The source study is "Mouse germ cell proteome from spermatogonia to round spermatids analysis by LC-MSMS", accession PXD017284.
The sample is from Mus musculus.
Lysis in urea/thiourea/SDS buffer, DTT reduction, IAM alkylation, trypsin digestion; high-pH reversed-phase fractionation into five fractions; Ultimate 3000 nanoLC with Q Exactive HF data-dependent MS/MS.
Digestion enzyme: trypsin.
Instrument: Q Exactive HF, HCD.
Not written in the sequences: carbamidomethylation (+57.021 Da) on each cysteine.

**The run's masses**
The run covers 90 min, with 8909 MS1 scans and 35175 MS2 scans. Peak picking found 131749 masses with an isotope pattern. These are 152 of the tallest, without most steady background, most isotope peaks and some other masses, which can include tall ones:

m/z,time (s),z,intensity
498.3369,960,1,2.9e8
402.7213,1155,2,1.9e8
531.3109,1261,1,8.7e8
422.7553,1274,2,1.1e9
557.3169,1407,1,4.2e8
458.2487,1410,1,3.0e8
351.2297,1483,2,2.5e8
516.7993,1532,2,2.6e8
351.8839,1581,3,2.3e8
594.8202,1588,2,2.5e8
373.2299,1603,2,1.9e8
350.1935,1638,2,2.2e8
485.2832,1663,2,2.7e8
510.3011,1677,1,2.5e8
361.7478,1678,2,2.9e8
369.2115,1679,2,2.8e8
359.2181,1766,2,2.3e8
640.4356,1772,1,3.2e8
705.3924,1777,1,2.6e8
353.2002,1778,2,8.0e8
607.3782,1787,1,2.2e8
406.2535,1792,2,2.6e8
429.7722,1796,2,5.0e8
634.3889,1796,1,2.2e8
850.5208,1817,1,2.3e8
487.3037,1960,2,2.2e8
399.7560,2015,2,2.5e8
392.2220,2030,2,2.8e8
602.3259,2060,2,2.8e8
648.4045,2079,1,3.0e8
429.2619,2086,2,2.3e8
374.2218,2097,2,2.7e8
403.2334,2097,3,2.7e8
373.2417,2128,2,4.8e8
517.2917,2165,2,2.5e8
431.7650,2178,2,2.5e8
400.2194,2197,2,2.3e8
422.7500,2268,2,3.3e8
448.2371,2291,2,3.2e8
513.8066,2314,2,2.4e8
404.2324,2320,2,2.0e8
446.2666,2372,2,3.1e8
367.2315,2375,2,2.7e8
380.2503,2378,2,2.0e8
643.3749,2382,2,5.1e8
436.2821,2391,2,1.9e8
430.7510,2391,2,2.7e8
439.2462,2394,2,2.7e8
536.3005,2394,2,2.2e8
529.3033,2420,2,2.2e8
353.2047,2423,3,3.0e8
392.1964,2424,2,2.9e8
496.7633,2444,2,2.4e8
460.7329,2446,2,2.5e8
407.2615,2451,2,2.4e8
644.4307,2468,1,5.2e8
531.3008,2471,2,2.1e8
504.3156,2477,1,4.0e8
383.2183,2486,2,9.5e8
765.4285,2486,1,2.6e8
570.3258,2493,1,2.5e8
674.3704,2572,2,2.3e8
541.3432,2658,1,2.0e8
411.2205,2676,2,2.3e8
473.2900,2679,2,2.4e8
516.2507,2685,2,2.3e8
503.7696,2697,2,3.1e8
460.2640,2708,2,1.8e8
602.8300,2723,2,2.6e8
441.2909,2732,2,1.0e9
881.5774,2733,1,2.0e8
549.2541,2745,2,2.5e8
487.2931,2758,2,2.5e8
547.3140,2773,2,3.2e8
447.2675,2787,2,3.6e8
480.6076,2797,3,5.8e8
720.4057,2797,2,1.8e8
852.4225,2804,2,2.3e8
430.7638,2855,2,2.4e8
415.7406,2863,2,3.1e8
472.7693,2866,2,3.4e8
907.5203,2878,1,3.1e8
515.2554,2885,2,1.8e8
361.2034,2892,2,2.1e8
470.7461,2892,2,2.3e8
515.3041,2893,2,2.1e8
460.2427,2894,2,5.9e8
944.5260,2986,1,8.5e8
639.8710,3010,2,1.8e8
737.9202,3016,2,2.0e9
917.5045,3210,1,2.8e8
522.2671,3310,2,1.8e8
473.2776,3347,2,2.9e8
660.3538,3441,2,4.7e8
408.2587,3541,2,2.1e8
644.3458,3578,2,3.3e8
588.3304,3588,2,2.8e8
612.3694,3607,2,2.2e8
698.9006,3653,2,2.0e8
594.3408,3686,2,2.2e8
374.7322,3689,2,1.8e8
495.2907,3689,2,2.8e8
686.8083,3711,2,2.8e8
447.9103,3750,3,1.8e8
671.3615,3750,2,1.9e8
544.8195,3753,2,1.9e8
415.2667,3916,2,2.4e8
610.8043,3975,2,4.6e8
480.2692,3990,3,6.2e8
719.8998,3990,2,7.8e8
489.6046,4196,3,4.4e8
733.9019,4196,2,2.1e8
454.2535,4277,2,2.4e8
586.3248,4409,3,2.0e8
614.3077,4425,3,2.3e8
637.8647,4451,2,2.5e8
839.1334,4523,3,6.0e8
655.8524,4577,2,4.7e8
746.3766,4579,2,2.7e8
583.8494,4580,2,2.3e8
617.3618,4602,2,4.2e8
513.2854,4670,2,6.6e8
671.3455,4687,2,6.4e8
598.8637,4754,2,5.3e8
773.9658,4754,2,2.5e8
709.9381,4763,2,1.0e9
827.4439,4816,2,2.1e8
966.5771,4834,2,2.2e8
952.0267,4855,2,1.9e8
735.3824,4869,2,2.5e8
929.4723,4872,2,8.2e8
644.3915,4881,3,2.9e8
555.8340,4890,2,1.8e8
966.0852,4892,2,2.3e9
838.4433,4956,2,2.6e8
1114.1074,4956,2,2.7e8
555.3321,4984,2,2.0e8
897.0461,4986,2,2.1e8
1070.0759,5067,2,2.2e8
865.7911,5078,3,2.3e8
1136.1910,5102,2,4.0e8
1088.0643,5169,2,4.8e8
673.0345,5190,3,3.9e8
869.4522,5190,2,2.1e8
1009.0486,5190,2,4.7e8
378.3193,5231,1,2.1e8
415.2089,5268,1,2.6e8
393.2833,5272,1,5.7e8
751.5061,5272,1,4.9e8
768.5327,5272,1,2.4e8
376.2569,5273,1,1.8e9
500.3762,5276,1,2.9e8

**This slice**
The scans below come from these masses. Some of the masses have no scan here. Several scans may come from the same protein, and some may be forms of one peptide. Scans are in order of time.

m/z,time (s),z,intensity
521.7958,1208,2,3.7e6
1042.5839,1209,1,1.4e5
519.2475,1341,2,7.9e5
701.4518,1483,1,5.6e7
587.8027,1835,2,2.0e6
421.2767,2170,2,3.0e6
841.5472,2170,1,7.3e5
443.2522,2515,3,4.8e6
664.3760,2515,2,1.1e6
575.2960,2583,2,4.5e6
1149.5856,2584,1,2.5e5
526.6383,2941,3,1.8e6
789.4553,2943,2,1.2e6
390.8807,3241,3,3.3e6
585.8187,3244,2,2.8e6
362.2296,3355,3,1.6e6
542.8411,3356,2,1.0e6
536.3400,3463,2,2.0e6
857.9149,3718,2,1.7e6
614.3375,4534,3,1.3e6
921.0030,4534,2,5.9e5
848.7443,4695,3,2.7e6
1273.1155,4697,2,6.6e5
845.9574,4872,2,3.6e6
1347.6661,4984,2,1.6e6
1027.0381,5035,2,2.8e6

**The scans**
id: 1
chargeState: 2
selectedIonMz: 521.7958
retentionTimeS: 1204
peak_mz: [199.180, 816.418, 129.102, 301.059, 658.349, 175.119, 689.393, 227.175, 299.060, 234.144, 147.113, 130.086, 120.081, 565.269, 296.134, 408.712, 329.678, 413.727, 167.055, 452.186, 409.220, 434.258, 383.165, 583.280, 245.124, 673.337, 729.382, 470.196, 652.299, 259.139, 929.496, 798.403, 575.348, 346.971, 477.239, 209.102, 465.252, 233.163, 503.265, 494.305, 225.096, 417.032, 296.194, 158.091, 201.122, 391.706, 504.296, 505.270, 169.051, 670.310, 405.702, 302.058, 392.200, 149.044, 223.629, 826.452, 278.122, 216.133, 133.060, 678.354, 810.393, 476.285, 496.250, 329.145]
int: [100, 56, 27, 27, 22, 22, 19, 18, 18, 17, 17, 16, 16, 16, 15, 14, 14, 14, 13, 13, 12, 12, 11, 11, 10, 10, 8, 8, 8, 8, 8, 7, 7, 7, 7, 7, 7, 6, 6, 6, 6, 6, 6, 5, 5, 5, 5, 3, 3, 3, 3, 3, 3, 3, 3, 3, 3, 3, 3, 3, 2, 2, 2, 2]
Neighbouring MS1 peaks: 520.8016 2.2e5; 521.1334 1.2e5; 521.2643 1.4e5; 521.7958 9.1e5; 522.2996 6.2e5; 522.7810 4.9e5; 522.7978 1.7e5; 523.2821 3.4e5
Labelled peaks: y1-H2O (129.102); y1-NH3 (130.086); y1 (147.113); a2 (199.180); int. IS (201.122); int. AH (209.102); y2-H2O (216.133); int. HS (225.096); b2 (227.175); y2 (234.144); int. SAH-H2O (278.122); int. SAH (296.134); b3-H2O (296.194); y6^2 (329.678); int. SAHS (383.165); y8^2 (408.712); int. ISAH (409.220); y4 (434.258); y9^2 (465.252); b5-H2O (504.296); y6 (658.349); b7-H2O (678.354); y7 (729.382); y8-H2O (798.403); y8 (816.418); y9 (929.496)
Candidate: LISAHSSLSK (confidence 0.99)

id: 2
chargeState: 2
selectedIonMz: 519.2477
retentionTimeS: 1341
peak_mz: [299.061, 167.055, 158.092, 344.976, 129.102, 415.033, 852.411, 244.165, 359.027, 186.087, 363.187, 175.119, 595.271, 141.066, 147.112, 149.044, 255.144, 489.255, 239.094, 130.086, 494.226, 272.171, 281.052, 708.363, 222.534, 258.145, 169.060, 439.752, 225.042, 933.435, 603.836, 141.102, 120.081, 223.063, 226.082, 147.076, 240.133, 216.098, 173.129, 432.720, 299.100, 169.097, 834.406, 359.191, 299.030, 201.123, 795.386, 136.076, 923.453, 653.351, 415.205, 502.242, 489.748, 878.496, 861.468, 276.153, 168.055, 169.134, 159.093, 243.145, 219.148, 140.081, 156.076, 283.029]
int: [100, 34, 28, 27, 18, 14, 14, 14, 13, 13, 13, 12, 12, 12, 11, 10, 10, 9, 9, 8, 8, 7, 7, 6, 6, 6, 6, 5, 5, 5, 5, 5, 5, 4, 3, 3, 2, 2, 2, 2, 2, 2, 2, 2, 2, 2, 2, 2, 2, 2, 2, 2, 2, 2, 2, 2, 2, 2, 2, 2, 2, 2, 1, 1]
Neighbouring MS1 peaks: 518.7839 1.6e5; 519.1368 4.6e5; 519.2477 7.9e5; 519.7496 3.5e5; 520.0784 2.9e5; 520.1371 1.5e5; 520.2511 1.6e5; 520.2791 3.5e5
Labelled peaks: y1-H2O (129.102); y1-NH3 (130.086); y1 (147.112); a2 (158.092); b2-NH3 (169.060); b2 (186.087); int. AGS (216.098); b3-NH3 (226.082); y2-H2O (258.145); y2 (276.153); int. GSLT (359.191); y3 (363.187); y4 (494.226); y5 (595.271); y6 (708.363); y7 (795.386); y8-H2O (834.406); y8 (852.411); y9 (923.453)
Candidate: NAGSLTMSEK (confidence 0.99)

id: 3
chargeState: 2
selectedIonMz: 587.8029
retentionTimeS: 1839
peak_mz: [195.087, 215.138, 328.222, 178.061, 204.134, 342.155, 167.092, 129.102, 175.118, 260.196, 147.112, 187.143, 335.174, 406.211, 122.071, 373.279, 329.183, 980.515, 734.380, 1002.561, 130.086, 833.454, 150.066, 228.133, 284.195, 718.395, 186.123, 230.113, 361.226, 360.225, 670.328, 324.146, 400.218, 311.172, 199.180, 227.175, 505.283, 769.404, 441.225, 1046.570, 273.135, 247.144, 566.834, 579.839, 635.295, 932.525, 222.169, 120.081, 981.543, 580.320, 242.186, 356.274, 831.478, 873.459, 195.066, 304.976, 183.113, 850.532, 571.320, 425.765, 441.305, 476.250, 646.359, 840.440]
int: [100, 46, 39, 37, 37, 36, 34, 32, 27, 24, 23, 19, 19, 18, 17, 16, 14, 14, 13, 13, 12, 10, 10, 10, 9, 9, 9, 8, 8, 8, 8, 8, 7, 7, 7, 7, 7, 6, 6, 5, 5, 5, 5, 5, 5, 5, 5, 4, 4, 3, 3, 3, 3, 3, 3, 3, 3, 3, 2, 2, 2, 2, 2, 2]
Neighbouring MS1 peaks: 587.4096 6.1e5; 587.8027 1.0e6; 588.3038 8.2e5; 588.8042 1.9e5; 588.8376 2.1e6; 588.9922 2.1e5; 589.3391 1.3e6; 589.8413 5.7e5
Labelled peaks: imm. F (120.081); y1-H2O (129.102); y1-NH3 (130.086); y1 (147.112); a2 (167.092); y2-H2O (186.123); b2 (195.087); y2 (204.134); int. QV (228.133); int. TQ (230.113); int. FV (247.144); int. VTQ-H2O (311.172); b3-H2O (324.146); int. VTQ (329.183); y3 (335.174); b3 (342.155); int. TQVA (400.218); y4 (406.211); b4 (441.225); int. FVTQ (476.250); y5 (505.283); b6 (670.328); y7 (734.380); b7 (769.404); y8 (833.454); b8 (840.440); y9 (980.515)
Candidate: GHFVTQVAMGK (confidence 0.99)

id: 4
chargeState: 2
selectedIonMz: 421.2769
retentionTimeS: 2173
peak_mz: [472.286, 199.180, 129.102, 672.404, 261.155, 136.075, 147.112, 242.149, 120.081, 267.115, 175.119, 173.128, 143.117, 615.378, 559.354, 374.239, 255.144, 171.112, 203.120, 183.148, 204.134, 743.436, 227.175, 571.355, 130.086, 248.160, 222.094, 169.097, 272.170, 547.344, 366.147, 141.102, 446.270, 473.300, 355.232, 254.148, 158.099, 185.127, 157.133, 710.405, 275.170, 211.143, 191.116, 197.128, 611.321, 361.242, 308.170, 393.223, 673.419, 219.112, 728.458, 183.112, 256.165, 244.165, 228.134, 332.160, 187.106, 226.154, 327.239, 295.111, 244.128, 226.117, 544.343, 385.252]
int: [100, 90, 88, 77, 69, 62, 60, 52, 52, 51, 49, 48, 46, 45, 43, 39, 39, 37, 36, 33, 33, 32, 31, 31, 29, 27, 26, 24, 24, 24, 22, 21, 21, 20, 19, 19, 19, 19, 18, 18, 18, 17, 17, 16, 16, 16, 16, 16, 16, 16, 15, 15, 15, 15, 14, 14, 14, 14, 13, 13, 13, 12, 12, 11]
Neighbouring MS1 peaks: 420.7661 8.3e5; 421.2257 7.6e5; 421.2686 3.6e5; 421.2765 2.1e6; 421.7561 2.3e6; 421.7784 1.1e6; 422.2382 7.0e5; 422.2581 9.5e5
Labelled peaks: y1-H2O (129.102); y1-NH3 (130.086); y1 (147.112); a2 (199.180); b2 (227.175); int. AAV (242.149); y2-NH3 (244.128); int. LAA (256.165); y2 (261.155); int. LAAV (355.232); y3 (374.239); y5 (544.343); y6 (615.378); y7 (728.458)
Candidate: ILAAVINK (confidence 0.99)

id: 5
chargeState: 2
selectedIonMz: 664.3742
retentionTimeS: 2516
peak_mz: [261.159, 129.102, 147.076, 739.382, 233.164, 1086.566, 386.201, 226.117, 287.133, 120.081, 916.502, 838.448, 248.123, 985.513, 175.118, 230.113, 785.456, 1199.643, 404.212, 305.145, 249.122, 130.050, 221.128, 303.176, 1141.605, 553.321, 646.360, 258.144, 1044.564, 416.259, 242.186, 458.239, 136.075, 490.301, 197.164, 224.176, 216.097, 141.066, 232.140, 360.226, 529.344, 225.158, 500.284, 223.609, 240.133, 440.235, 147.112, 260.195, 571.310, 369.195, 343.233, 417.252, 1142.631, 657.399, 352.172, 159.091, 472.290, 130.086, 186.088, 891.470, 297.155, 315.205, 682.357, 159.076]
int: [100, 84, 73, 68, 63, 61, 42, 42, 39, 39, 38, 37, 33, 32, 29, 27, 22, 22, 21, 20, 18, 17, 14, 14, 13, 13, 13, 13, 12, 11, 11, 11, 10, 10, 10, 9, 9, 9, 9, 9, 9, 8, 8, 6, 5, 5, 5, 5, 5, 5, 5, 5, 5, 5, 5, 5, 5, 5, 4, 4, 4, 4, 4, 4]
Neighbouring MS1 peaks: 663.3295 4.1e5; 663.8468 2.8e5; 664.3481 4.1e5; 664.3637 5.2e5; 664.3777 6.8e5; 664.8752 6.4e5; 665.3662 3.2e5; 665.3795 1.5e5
Labelled peaks: imm. F (120.081); y1 (175.118); b2-H2O (224.176); b2-NH3 (225.158); y2 (232.140); b2 (242.186); b3 (343.233); y3-NH3 (352.172); y3 (369.195); y4 (440.235); b4-H2O (472.290); b4 (490.301); y5 (553.321); y6 (682.357); y7 (739.382); y8 (838.448); y9 (985.513); y10 (1086.566); y11 (1199.643)
Candidate: KLTFVGELAHGR (confidence 0.99)

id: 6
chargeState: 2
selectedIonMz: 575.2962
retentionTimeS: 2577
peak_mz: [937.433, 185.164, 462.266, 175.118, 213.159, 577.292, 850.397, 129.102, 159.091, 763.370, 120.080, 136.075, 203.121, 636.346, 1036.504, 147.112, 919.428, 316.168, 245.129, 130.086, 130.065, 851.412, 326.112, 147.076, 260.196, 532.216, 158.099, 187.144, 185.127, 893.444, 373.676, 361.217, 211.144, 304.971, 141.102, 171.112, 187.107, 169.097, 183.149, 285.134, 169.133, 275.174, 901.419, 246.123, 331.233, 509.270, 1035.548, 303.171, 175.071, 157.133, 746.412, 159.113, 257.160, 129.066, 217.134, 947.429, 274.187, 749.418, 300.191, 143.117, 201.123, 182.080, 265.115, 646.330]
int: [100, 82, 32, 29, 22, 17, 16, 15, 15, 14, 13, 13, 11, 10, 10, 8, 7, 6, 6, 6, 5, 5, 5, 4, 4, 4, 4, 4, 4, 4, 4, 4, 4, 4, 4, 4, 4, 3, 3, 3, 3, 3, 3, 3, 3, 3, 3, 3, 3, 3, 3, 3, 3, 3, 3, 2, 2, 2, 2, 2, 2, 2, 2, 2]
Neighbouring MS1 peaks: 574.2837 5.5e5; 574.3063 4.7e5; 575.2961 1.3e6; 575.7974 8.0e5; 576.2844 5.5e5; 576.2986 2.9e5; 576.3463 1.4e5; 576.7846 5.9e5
Labelled peaks: int. SS-CO (147.076); imm. W (159.091); int. VS-CO (159.113); int. VS-H2O (169.097); int. SS (175.071); y1 (175.118); a2 (185.164); int. VS (187.107); b2 (213.159); y2-NH3 (257.160); y2 (274.187); b3 (300.191); y3 (361.217); y6-NH3^2 (373.676); y4 (462.266); y5 (577.292); y6 (763.370); y7 (850.397); y8-H2O (919.428); y8 (937.433); y9 (1036.504)
Candidate: LVSSWDTSVR (confidence 0.99)

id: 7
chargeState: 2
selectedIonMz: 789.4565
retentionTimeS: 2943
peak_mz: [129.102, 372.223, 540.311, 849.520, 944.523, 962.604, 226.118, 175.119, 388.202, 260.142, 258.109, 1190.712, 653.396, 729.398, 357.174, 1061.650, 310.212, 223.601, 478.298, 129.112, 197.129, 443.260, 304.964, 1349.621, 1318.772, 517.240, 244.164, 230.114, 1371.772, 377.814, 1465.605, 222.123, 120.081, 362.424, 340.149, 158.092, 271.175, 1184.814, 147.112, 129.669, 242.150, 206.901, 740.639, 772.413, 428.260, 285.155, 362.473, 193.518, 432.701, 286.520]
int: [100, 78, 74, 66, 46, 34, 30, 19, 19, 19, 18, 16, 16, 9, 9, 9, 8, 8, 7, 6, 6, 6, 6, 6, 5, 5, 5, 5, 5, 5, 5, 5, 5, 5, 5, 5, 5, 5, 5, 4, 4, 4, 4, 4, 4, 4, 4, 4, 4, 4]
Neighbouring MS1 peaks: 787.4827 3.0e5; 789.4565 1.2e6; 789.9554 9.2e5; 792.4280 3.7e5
Labelled peaks: y1-H2O (129.102); y1 (147.112); int. PV (197.129); int. PQ (226.118); int. QE-CO (230.114); int. QE (258.109); b2 (260.142); int. VLP (310.212); int. QEV (357.174); y3 (372.223); b3 (388.202); y4 (443.260); b4 (517.240); y5 (540.311); y6 (653.396); b6 (729.398); y8 (849.520); y9 (962.604); y11 (1190.712); y12 (1318.772)
Candidate: MKQEVLPVLPAPQK (confidence 0.99)

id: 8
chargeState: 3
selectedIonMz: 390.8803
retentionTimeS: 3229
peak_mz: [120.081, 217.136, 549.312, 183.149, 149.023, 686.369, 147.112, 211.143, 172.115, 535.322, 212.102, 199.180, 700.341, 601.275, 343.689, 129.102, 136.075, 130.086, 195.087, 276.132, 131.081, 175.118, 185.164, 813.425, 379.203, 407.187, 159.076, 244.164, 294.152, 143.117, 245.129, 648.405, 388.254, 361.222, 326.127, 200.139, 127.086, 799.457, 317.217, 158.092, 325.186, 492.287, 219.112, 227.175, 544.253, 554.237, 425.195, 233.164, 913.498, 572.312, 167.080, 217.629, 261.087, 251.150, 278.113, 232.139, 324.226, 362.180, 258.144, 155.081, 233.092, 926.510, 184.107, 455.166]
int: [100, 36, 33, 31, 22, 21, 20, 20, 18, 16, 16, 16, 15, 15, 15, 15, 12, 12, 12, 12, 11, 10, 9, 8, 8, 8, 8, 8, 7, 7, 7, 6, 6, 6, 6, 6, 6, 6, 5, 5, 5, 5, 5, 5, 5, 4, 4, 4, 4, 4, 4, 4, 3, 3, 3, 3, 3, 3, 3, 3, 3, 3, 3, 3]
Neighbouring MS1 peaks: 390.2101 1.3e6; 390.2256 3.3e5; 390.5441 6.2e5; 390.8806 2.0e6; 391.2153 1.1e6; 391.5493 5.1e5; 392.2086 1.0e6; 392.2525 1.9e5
Labelled peaks: imm. F (120.081); y1-H2O (129.102); y1-NH3 (130.086); y1 (147.112); a2 (217.136); b2 (245.129); y2-H2O (258.144); int. VGH (294.152); int. PLL (324.226); int. GHM (326.127); int. VGHM (425.195); int. GHME (455.166); y4 (544.253); y5 (601.275); y6 (700.341); y7 (813.425); y8 (926.510)
Candidate: FPLLVGHMEK (confidence 0.99)

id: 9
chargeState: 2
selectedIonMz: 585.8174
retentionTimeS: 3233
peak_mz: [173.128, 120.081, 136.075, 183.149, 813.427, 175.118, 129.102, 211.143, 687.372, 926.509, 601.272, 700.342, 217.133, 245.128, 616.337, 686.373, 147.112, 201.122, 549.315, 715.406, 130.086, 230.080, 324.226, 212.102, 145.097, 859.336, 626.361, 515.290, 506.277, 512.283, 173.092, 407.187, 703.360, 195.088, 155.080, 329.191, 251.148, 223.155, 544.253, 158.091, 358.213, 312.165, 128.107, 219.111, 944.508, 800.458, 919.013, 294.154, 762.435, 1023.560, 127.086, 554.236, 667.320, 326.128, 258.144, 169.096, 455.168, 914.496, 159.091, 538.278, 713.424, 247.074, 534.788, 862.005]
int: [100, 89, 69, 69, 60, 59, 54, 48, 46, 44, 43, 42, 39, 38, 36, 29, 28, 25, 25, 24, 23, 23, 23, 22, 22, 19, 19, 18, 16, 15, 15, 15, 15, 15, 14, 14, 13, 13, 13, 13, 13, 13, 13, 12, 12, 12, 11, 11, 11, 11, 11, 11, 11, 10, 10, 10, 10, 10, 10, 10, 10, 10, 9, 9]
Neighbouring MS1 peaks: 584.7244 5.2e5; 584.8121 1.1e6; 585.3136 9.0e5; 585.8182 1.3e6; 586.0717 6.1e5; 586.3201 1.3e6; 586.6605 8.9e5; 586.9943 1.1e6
The same neutral mass as scan 8, in a different charge state and at about the same time. Recurring here: that scan's b2, y1, y4, y5, y6, y7 and y8.
Labelled peaks: imm. F (120.081); y1-H2O (129.102); y1-NH3 (130.086); y1 (147.112); a2 (217.133); b2 (245.128); y2-H2O (258.144); int. VGH (294.154); int. PLL (324.226); int. GHM (326.128); b3 (358.213); int. GHME (455.168); y9^2 (512.283); y4 (544.253); y5 (601.272); y6 (700.342); y7 (813.427); y8 (926.509); y9 (1023.560)
Candidate: FPLLVGHMEK (confidence 0.99)
Probable second peptide in the scan: KTSSGLELQVVTSVPGR (3+, m/z 586.66): y1 (175.118); y3 (329.191); y5 (515.290); y6 (616.337); b7 (703.360); y7 (715.406); b9 (944.508)

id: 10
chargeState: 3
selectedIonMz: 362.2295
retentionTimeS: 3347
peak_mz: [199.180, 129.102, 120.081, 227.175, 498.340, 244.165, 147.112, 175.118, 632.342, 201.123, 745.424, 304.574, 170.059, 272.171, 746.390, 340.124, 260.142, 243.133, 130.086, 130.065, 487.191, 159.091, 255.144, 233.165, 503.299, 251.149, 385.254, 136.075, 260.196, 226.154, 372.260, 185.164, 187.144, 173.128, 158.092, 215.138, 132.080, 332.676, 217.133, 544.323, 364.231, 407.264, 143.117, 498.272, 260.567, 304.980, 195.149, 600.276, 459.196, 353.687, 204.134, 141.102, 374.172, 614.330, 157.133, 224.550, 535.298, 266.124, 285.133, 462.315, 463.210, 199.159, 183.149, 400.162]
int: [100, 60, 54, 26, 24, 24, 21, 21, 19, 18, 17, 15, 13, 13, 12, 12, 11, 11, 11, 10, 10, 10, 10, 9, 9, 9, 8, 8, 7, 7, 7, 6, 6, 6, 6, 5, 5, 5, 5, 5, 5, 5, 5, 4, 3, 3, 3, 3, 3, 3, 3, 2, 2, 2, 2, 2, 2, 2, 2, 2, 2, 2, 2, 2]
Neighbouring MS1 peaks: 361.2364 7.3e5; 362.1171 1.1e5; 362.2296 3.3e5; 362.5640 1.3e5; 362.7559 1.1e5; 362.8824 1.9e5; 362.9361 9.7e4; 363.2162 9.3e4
Labelled peaks: y1-H2O (129.102); y1-NH3 (130.086); y1 (147.112); a2 (199.180); y2-H2O (226.154); b2 (227.175); y2 (244.165); y3 (372.260); int. LEM (374.172); y4 (503.299); y5-H2O (614.330); y5 (632.342); y6 (745.424)
Candidate: LLLLEMKPK (confidence 0.99)

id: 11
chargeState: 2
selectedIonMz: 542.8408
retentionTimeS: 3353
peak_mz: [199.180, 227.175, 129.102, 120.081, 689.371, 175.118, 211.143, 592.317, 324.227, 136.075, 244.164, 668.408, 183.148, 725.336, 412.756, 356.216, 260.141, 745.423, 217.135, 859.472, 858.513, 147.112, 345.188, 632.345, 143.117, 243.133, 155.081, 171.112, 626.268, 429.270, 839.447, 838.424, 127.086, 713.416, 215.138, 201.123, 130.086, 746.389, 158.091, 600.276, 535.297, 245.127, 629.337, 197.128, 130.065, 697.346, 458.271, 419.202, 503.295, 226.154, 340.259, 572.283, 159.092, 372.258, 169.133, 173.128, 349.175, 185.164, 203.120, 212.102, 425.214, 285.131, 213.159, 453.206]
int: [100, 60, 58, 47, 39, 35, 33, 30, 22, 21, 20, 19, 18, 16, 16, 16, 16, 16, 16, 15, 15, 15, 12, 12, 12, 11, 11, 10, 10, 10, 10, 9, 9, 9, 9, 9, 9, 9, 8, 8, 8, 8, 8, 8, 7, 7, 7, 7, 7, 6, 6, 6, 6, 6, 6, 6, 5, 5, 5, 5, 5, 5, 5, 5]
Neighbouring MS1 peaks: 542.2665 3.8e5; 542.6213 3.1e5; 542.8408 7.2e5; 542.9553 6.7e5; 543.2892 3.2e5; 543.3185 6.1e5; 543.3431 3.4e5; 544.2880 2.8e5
The same neutral mass as scan 10, in a different charge state and at about the same time. Recurring here: that scan's b2, y1, y2, y3, y4, y5 and y6.
Labelled peaks: y1-H2O (129.102); y1-NH3 (130.086); y1 (147.112); a2 (199.180); y2-H2O (226.154); b2 (227.175); y2 (244.164); b3 (340.259); int. LLE (356.216); y3 (372.258); b7-NH3^2 (412.756); y4 (503.295); y5 (632.345); b6 (713.416); y6 (745.423); y7 (858.513)
Candidate: LLLLEMKPK (confidence 0.99)
Probable second peptide in the scan: LCSAHGVLVPGGFGVR (3+, m/z 542.62): y1 (175.118); y5 (535.297); y6 (592.317); b6 (626.268); y7 (689.371); b7 (725.336); b8 (838.424)

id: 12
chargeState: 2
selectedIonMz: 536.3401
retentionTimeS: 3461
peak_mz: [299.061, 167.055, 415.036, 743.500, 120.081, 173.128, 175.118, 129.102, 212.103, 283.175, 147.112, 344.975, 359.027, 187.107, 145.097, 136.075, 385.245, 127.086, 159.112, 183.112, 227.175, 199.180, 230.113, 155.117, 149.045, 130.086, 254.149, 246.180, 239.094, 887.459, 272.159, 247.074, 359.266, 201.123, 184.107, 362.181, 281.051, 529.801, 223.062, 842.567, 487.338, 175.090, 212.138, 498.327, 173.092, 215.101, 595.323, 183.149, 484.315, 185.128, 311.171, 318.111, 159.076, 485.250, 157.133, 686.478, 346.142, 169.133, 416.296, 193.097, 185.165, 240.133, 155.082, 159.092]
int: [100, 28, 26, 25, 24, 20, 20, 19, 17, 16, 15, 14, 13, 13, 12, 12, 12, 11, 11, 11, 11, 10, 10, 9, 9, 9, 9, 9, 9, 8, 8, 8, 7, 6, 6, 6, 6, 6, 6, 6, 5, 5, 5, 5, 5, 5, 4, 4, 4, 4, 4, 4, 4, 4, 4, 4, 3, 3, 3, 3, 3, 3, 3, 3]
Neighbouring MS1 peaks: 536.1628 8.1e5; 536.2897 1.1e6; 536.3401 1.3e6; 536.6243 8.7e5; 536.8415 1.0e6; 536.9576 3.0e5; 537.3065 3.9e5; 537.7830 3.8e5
Labelled peaks: y1-H2O (129.102); y1-NH3 (130.086); y1 (147.112); b3-H2O (212.103); b3 (230.113); y2 (246.180); b4-H2O (311.171); y3 (359.266); y6 (686.478); y7 (743.500); y8 (842.567)
Candidate: AGTVGTLLIVK (confidence 0.99)

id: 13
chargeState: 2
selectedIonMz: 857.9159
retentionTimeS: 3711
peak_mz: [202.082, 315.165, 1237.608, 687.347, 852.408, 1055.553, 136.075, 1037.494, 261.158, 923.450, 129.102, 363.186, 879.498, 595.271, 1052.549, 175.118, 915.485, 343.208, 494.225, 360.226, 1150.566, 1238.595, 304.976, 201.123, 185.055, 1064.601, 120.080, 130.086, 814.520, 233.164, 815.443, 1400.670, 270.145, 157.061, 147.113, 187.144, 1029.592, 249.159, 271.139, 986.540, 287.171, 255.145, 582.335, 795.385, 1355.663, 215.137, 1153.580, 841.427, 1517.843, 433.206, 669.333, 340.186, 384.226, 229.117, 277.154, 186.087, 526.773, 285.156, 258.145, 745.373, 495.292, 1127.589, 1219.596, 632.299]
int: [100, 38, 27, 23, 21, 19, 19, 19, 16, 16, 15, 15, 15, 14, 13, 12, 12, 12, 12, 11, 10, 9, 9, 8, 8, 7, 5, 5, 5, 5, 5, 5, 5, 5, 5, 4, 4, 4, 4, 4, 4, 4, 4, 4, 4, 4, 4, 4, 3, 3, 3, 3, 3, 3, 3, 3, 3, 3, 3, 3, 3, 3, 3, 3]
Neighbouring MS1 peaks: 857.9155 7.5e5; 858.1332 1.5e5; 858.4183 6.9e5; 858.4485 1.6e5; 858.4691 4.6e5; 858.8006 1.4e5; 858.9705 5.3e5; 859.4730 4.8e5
Against scan 2, this peptide measures about 677.34 Da heavier. Recurring here: scan 2's y1, y3, y4, y5, y7, y8 and y9.
Labelled peaks: y1-H2O (129.102); y1-NH3 (130.086); imm. Y (136.075); y1 (147.113); b2-NH3 (185.055); int. NA (186.087); int. LT-CO (187.144); int. SL (201.123); b2 (202.082); int. LT (215.137); int. LY-CO (249.159); y2-H2O (258.145); int. LY (277.154); a3 (287.171); b3 (315.165); y3 (363.186); y4 (494.225); y5 (595.271); y7 (795.385); y8 (852.408); y9 (923.450); y10 (1037.494); y11 (1150.566); y12-H2O (1219.596); y12 (1237.608); y13 (1400.670)
Candidate: SNLYSLNAGSLTMSEK (confidence 0.99)

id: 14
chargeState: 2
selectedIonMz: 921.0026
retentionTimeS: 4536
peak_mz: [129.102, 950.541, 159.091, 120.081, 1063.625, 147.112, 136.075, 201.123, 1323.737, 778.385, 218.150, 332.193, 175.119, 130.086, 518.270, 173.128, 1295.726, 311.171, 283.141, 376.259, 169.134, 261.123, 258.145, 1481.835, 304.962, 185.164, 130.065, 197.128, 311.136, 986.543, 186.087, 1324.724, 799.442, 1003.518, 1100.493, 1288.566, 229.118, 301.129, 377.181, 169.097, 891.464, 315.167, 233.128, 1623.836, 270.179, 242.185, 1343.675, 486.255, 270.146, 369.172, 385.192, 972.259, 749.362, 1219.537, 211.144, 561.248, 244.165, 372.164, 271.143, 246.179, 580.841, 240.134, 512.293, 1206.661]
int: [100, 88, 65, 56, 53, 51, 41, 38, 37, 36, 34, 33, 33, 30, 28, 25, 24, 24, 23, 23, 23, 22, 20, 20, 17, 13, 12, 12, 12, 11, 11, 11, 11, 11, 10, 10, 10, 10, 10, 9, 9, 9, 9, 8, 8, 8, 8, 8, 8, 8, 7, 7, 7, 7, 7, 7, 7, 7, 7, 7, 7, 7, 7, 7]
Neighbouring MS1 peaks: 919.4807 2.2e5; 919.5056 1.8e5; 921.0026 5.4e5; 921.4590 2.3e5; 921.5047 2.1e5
Labelled peaks: y1-H2O (129.102); y1-NH3 (130.086); imm. Y (136.075); y1 (147.112); imm. W (159.091); b2 (186.087); y2-NH3 (201.123); int. PI (211.144); y2 (218.150); int. LD (229.118); int. PY-CO (233.128); int. PY (261.123); int. WN (301.129); y3-NH3 (315.167); y3 (332.193); int. WNA (372.164); b5 (512.293); y4 (518.270); int. PYWN (561.248); b11^2 (580.841); y6 (778.385); y7 (891.464); b9 (950.541); b10 (1063.625); b12 (1323.737)
Candidate: GQLGRPILDIPYWNAK (confidence 0.99)

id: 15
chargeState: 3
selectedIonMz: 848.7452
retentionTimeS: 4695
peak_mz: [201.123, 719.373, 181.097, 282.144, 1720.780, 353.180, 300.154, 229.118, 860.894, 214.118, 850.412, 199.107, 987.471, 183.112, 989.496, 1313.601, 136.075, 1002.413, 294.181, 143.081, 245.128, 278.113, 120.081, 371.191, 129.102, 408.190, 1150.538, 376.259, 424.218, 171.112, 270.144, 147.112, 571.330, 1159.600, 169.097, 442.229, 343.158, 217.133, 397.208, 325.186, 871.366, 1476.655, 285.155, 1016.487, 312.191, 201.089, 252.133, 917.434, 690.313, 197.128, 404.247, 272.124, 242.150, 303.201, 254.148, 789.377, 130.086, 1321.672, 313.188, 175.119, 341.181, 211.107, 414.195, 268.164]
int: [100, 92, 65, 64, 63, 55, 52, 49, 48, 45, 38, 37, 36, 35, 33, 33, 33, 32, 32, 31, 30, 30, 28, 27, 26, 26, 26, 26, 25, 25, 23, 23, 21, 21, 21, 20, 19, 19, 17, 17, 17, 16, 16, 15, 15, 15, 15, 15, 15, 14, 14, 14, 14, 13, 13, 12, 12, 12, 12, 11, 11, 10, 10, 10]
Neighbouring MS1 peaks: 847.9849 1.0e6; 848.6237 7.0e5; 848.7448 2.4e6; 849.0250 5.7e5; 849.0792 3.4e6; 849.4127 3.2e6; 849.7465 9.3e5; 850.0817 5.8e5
Labelled peaks: imm. F (120.081); y1-H2O (129.102); y1-NH3 (130.086); imm. Y (136.075); int. AA (143.081); y1 (147.112); int. AP (169.097); int. VA (171.112); int. PT-H2O (181.097); int. PT (199.107); a2 (201.123); b2-H2O (211.107); int. AAA (214.118); int. PF-CO (217.133); b2 (229.118); int. VAA (242.150); int. PF (245.128); int. APT-H2O (252.133); int. APT (270.144); b3-H2O (282.144); int. AAAA (285.155); int. PTL-H2O (294.181); b3 (300.154); y3 (303.201); int. PTL (312.191); int. VAAA (313.188); int. AAPT (341.181); b4-H2O (353.180); b4 (371.191); y4 (404.247); int. PFY (408.190); b5-H2O (424.218); b5 (442.229); y7 (719.373); y8 (850.412); y14^2 (860.894); y15^2 (917.434); y9 (987.471); y17^2 (1016.487); y10 (1150.538); y11 (1313.601); y12 (1476.655); y14 (1720.780)
Candidate: EVAAAAPTLPFYYYHMPSMTGVK (confidence 0.99)

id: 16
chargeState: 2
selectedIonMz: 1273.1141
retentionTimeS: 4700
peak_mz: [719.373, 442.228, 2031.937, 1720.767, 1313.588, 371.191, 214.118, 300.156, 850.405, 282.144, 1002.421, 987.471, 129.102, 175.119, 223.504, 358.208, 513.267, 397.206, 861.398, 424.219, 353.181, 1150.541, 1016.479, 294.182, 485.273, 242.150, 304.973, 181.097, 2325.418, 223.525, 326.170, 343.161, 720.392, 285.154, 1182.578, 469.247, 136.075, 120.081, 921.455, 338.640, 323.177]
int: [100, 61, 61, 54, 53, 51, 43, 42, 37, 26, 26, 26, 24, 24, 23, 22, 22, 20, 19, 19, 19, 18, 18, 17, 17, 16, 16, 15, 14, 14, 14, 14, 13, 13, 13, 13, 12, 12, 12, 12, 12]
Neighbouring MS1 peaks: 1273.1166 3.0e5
Labelled peaks: imm. F (120.081); y1-H2O (129.102); imm. Y (136.075); int. AAA (214.118); int. VAA (242.150); b3-H2O (282.144); int. AAAA (285.154); b3 (300.156); b4-H2O (353.181); int. LPF (358.208); b4 (371.191); b5-H2O (424.219); b5 (442.228); a6 (485.273); b6 (513.267); y7 (719.373); y8 (850.405); y9 (987.471); y17^2 (1016.479); y10 (1150.541); y11 (1313.588); y14 (1720.767); y17 (2031.937)
Candidate: EVAAAAPTLPFYYYHMPSMTGVK with an M+1 precursor (confidence 0.90)

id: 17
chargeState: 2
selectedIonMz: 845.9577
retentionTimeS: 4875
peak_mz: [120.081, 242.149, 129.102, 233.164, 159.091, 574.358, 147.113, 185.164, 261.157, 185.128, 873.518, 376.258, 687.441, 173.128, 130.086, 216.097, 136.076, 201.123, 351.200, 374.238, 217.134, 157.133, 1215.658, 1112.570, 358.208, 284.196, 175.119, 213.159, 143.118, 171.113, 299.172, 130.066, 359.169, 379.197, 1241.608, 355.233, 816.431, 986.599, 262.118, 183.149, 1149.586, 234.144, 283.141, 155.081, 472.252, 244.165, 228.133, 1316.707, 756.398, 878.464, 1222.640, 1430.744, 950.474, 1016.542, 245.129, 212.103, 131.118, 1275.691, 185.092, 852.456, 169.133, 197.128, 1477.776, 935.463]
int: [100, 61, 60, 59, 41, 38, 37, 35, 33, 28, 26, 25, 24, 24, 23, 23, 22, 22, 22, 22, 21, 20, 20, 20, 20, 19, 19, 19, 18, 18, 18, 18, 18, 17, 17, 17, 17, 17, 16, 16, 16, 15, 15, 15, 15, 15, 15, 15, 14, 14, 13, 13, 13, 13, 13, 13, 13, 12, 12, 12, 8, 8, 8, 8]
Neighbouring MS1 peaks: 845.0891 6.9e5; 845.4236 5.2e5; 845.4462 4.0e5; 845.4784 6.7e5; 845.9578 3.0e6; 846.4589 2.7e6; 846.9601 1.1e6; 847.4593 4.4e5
Labelled peaks: imm. F (120.081); y1-H2O (129.102); y1-NH3 (130.086); y1 (147.113); imm. W (159.091); int. GAV (228.133); a2 (233.164); int. LGA (242.149); b2 (261.157); y4 (374.238); y6 (574.358); y7 (687.441); y8 (873.518); y9 (986.599); y11 (1215.658); y12 (1316.707); y13 (1430.744)
Candidate: IFNTN[Deamidated]NLWISLGAVK (confidence 0.50) or IFNTNN[Deamidated]LWISLGAVK (confidence 0.45)

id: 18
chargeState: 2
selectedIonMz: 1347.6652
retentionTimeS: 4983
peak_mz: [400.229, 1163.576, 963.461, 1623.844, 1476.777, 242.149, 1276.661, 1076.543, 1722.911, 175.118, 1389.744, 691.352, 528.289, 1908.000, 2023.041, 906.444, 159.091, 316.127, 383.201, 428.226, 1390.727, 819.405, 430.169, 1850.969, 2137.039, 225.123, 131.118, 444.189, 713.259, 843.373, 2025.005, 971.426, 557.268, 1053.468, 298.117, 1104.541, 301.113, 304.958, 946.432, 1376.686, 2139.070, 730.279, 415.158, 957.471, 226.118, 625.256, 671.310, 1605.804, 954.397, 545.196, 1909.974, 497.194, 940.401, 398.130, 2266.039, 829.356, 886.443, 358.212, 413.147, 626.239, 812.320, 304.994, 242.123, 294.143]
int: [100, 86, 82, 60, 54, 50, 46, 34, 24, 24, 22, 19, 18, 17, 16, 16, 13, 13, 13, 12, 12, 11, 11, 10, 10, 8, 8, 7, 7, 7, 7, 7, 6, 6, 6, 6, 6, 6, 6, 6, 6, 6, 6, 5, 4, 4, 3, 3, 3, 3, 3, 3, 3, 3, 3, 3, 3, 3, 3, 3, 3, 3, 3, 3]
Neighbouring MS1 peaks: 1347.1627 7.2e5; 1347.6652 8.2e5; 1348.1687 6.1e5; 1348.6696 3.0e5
Labelled peaks: no assignments
Candidate: unidentified

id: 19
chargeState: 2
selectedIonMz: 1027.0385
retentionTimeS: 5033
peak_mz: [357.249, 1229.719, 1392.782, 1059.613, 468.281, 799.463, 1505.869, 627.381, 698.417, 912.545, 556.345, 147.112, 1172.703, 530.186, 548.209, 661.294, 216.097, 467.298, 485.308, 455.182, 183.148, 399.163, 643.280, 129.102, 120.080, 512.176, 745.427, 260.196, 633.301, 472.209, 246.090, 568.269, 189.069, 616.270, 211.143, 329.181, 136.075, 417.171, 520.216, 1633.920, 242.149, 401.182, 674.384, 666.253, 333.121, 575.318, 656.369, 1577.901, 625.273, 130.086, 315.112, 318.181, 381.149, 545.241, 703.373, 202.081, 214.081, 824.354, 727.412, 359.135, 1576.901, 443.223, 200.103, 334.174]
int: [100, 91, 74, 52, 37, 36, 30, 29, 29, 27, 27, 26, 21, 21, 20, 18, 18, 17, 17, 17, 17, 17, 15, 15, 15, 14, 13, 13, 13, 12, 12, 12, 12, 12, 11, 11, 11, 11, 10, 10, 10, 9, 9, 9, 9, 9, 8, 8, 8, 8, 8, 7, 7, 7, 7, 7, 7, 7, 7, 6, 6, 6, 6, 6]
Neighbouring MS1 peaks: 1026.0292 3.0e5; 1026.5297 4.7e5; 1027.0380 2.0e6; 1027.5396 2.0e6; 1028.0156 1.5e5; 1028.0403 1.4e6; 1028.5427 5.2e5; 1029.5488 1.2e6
Labelled peaks: imm. F (120.080); y1-H2O (129.102); y1-NH3 (130.086); imm. Y (136.075); y1 (147.112); int. PL-CO (183.148); b2 (189.069); int. AQ (200.103); int. GGS (202.081); int. PL (211.143); int. SGA (216.097); int. GAL (242.149); b3 (246.090); y2 (260.196); b4-H2O (315.112); int. GLF (318.181); int. SGAL (329.181); b4 (333.121); int. LYG (334.174); y3 (357.249); y4-H2O (467.298); y4-NH3 (468.281); y4 (485.308); a7 (520.216); b7 (548.209); y5 (556.345); y6 (627.381); a8 (633.301); b8-H2O (643.280); b8 (661.294); y7 (698.417); y8 (799.463); b9 (824.354); y9 (912.545); y10 (1059.613); y11 (1172.703); y12 (1229.719); y13 (1392.782); y14 (1505.869); y15 (1576.901); y15 iso1 (1577.901); y16 (1633.920)
Candidate: MGGSSGALYGLFLTAAAQPLK (confidence 0.99)

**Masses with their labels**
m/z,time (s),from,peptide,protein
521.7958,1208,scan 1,LISAHSSLSK,Mycbp2
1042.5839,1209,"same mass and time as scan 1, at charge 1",LISAHSSLSK,Mycbp2
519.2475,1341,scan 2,NAGSLTMSEK,Ugp2
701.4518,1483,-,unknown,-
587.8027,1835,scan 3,GHFVTQVAMGK,Mycbp2
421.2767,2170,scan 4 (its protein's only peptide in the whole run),ILAAVINK,Gcfc2 (rests on one peptide)
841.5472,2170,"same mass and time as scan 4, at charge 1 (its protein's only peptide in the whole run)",ILAAVINK,Gcfc2 (rests on one peptide)
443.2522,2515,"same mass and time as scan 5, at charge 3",KLTFVGELAHGR,Man1b1
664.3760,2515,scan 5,KLTFVGELAHGR,Man1b1
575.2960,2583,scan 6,LVSSWDTSVR,Bub3
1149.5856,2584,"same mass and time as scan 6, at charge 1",LVSSWDTSVR,Bub3
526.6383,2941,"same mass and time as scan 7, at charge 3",MKQEVLPVLPAPQK,Man1b1
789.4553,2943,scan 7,MKQEVLPVLPAPQK,Man1b1
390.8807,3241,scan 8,FPLLVGHMEK,Mycbp2
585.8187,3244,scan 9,FPLLVGHMEK,Mycbp2
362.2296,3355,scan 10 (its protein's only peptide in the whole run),LLLLEMKPK,Ctcfl (rests on one peptide)
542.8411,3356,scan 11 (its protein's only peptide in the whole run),LLLLEMKPK,Ctcfl (rests on one peptide)
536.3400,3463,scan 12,AGTVGTLLIVK,Tkfc
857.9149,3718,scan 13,SNLYSLNAGSLTMSEK,Ugp2
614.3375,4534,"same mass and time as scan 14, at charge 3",GQLGRPILDIPYWNAK,Mycbp2
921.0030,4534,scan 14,GQLGRPILDIPYWNAK,Mycbp2
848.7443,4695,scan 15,EVAAAAPTLPFYYYHMPSMTGVK,Npl
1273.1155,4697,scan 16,EVAAAAPTLPFYYYHMPSMTGVK with an M+1 precursor,Npl
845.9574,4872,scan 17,IFNTN[Deamidated]NLWISLGAVK (site uncertain),Ugp2
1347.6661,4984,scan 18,unknown,-
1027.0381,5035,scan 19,MGGSSGALYGLFLTAAAQPLK,Tkfc

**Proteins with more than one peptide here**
- Scans 1, 3, 8, 9 and 14: 4 peptides of E3 ubiquitin-protein ligase MYCBP2 (Mycbp2, Q7TPH6). These scans cover residues 680-690, 1021-1036, 1632-1641 and 3596-3605 of its 4749 residues.
- Scans 2, 13 and 17: 3 peptides of UTP--glucose-1-phosphate uridylyltransferase (Ugp2, Q91ZJ5). These scans cover residues 326-340 and 406-421 of its 508 residues.
- Scans 5 and 7: 2 peptides of Endoplasmic reticulum mannosyl-oligosaccharide 1,2-alpha-mannosidase (Man1b1, A2AJ15). These scans cover residues 87-100 and 465-476 of its 658 residues.
- Scans 12 and 19: 2 peptides of Triokinase/FMN cyclase (Tkfc, Q8VC30). These scans cover residues 99-109 and 443-463 of its 578 residues.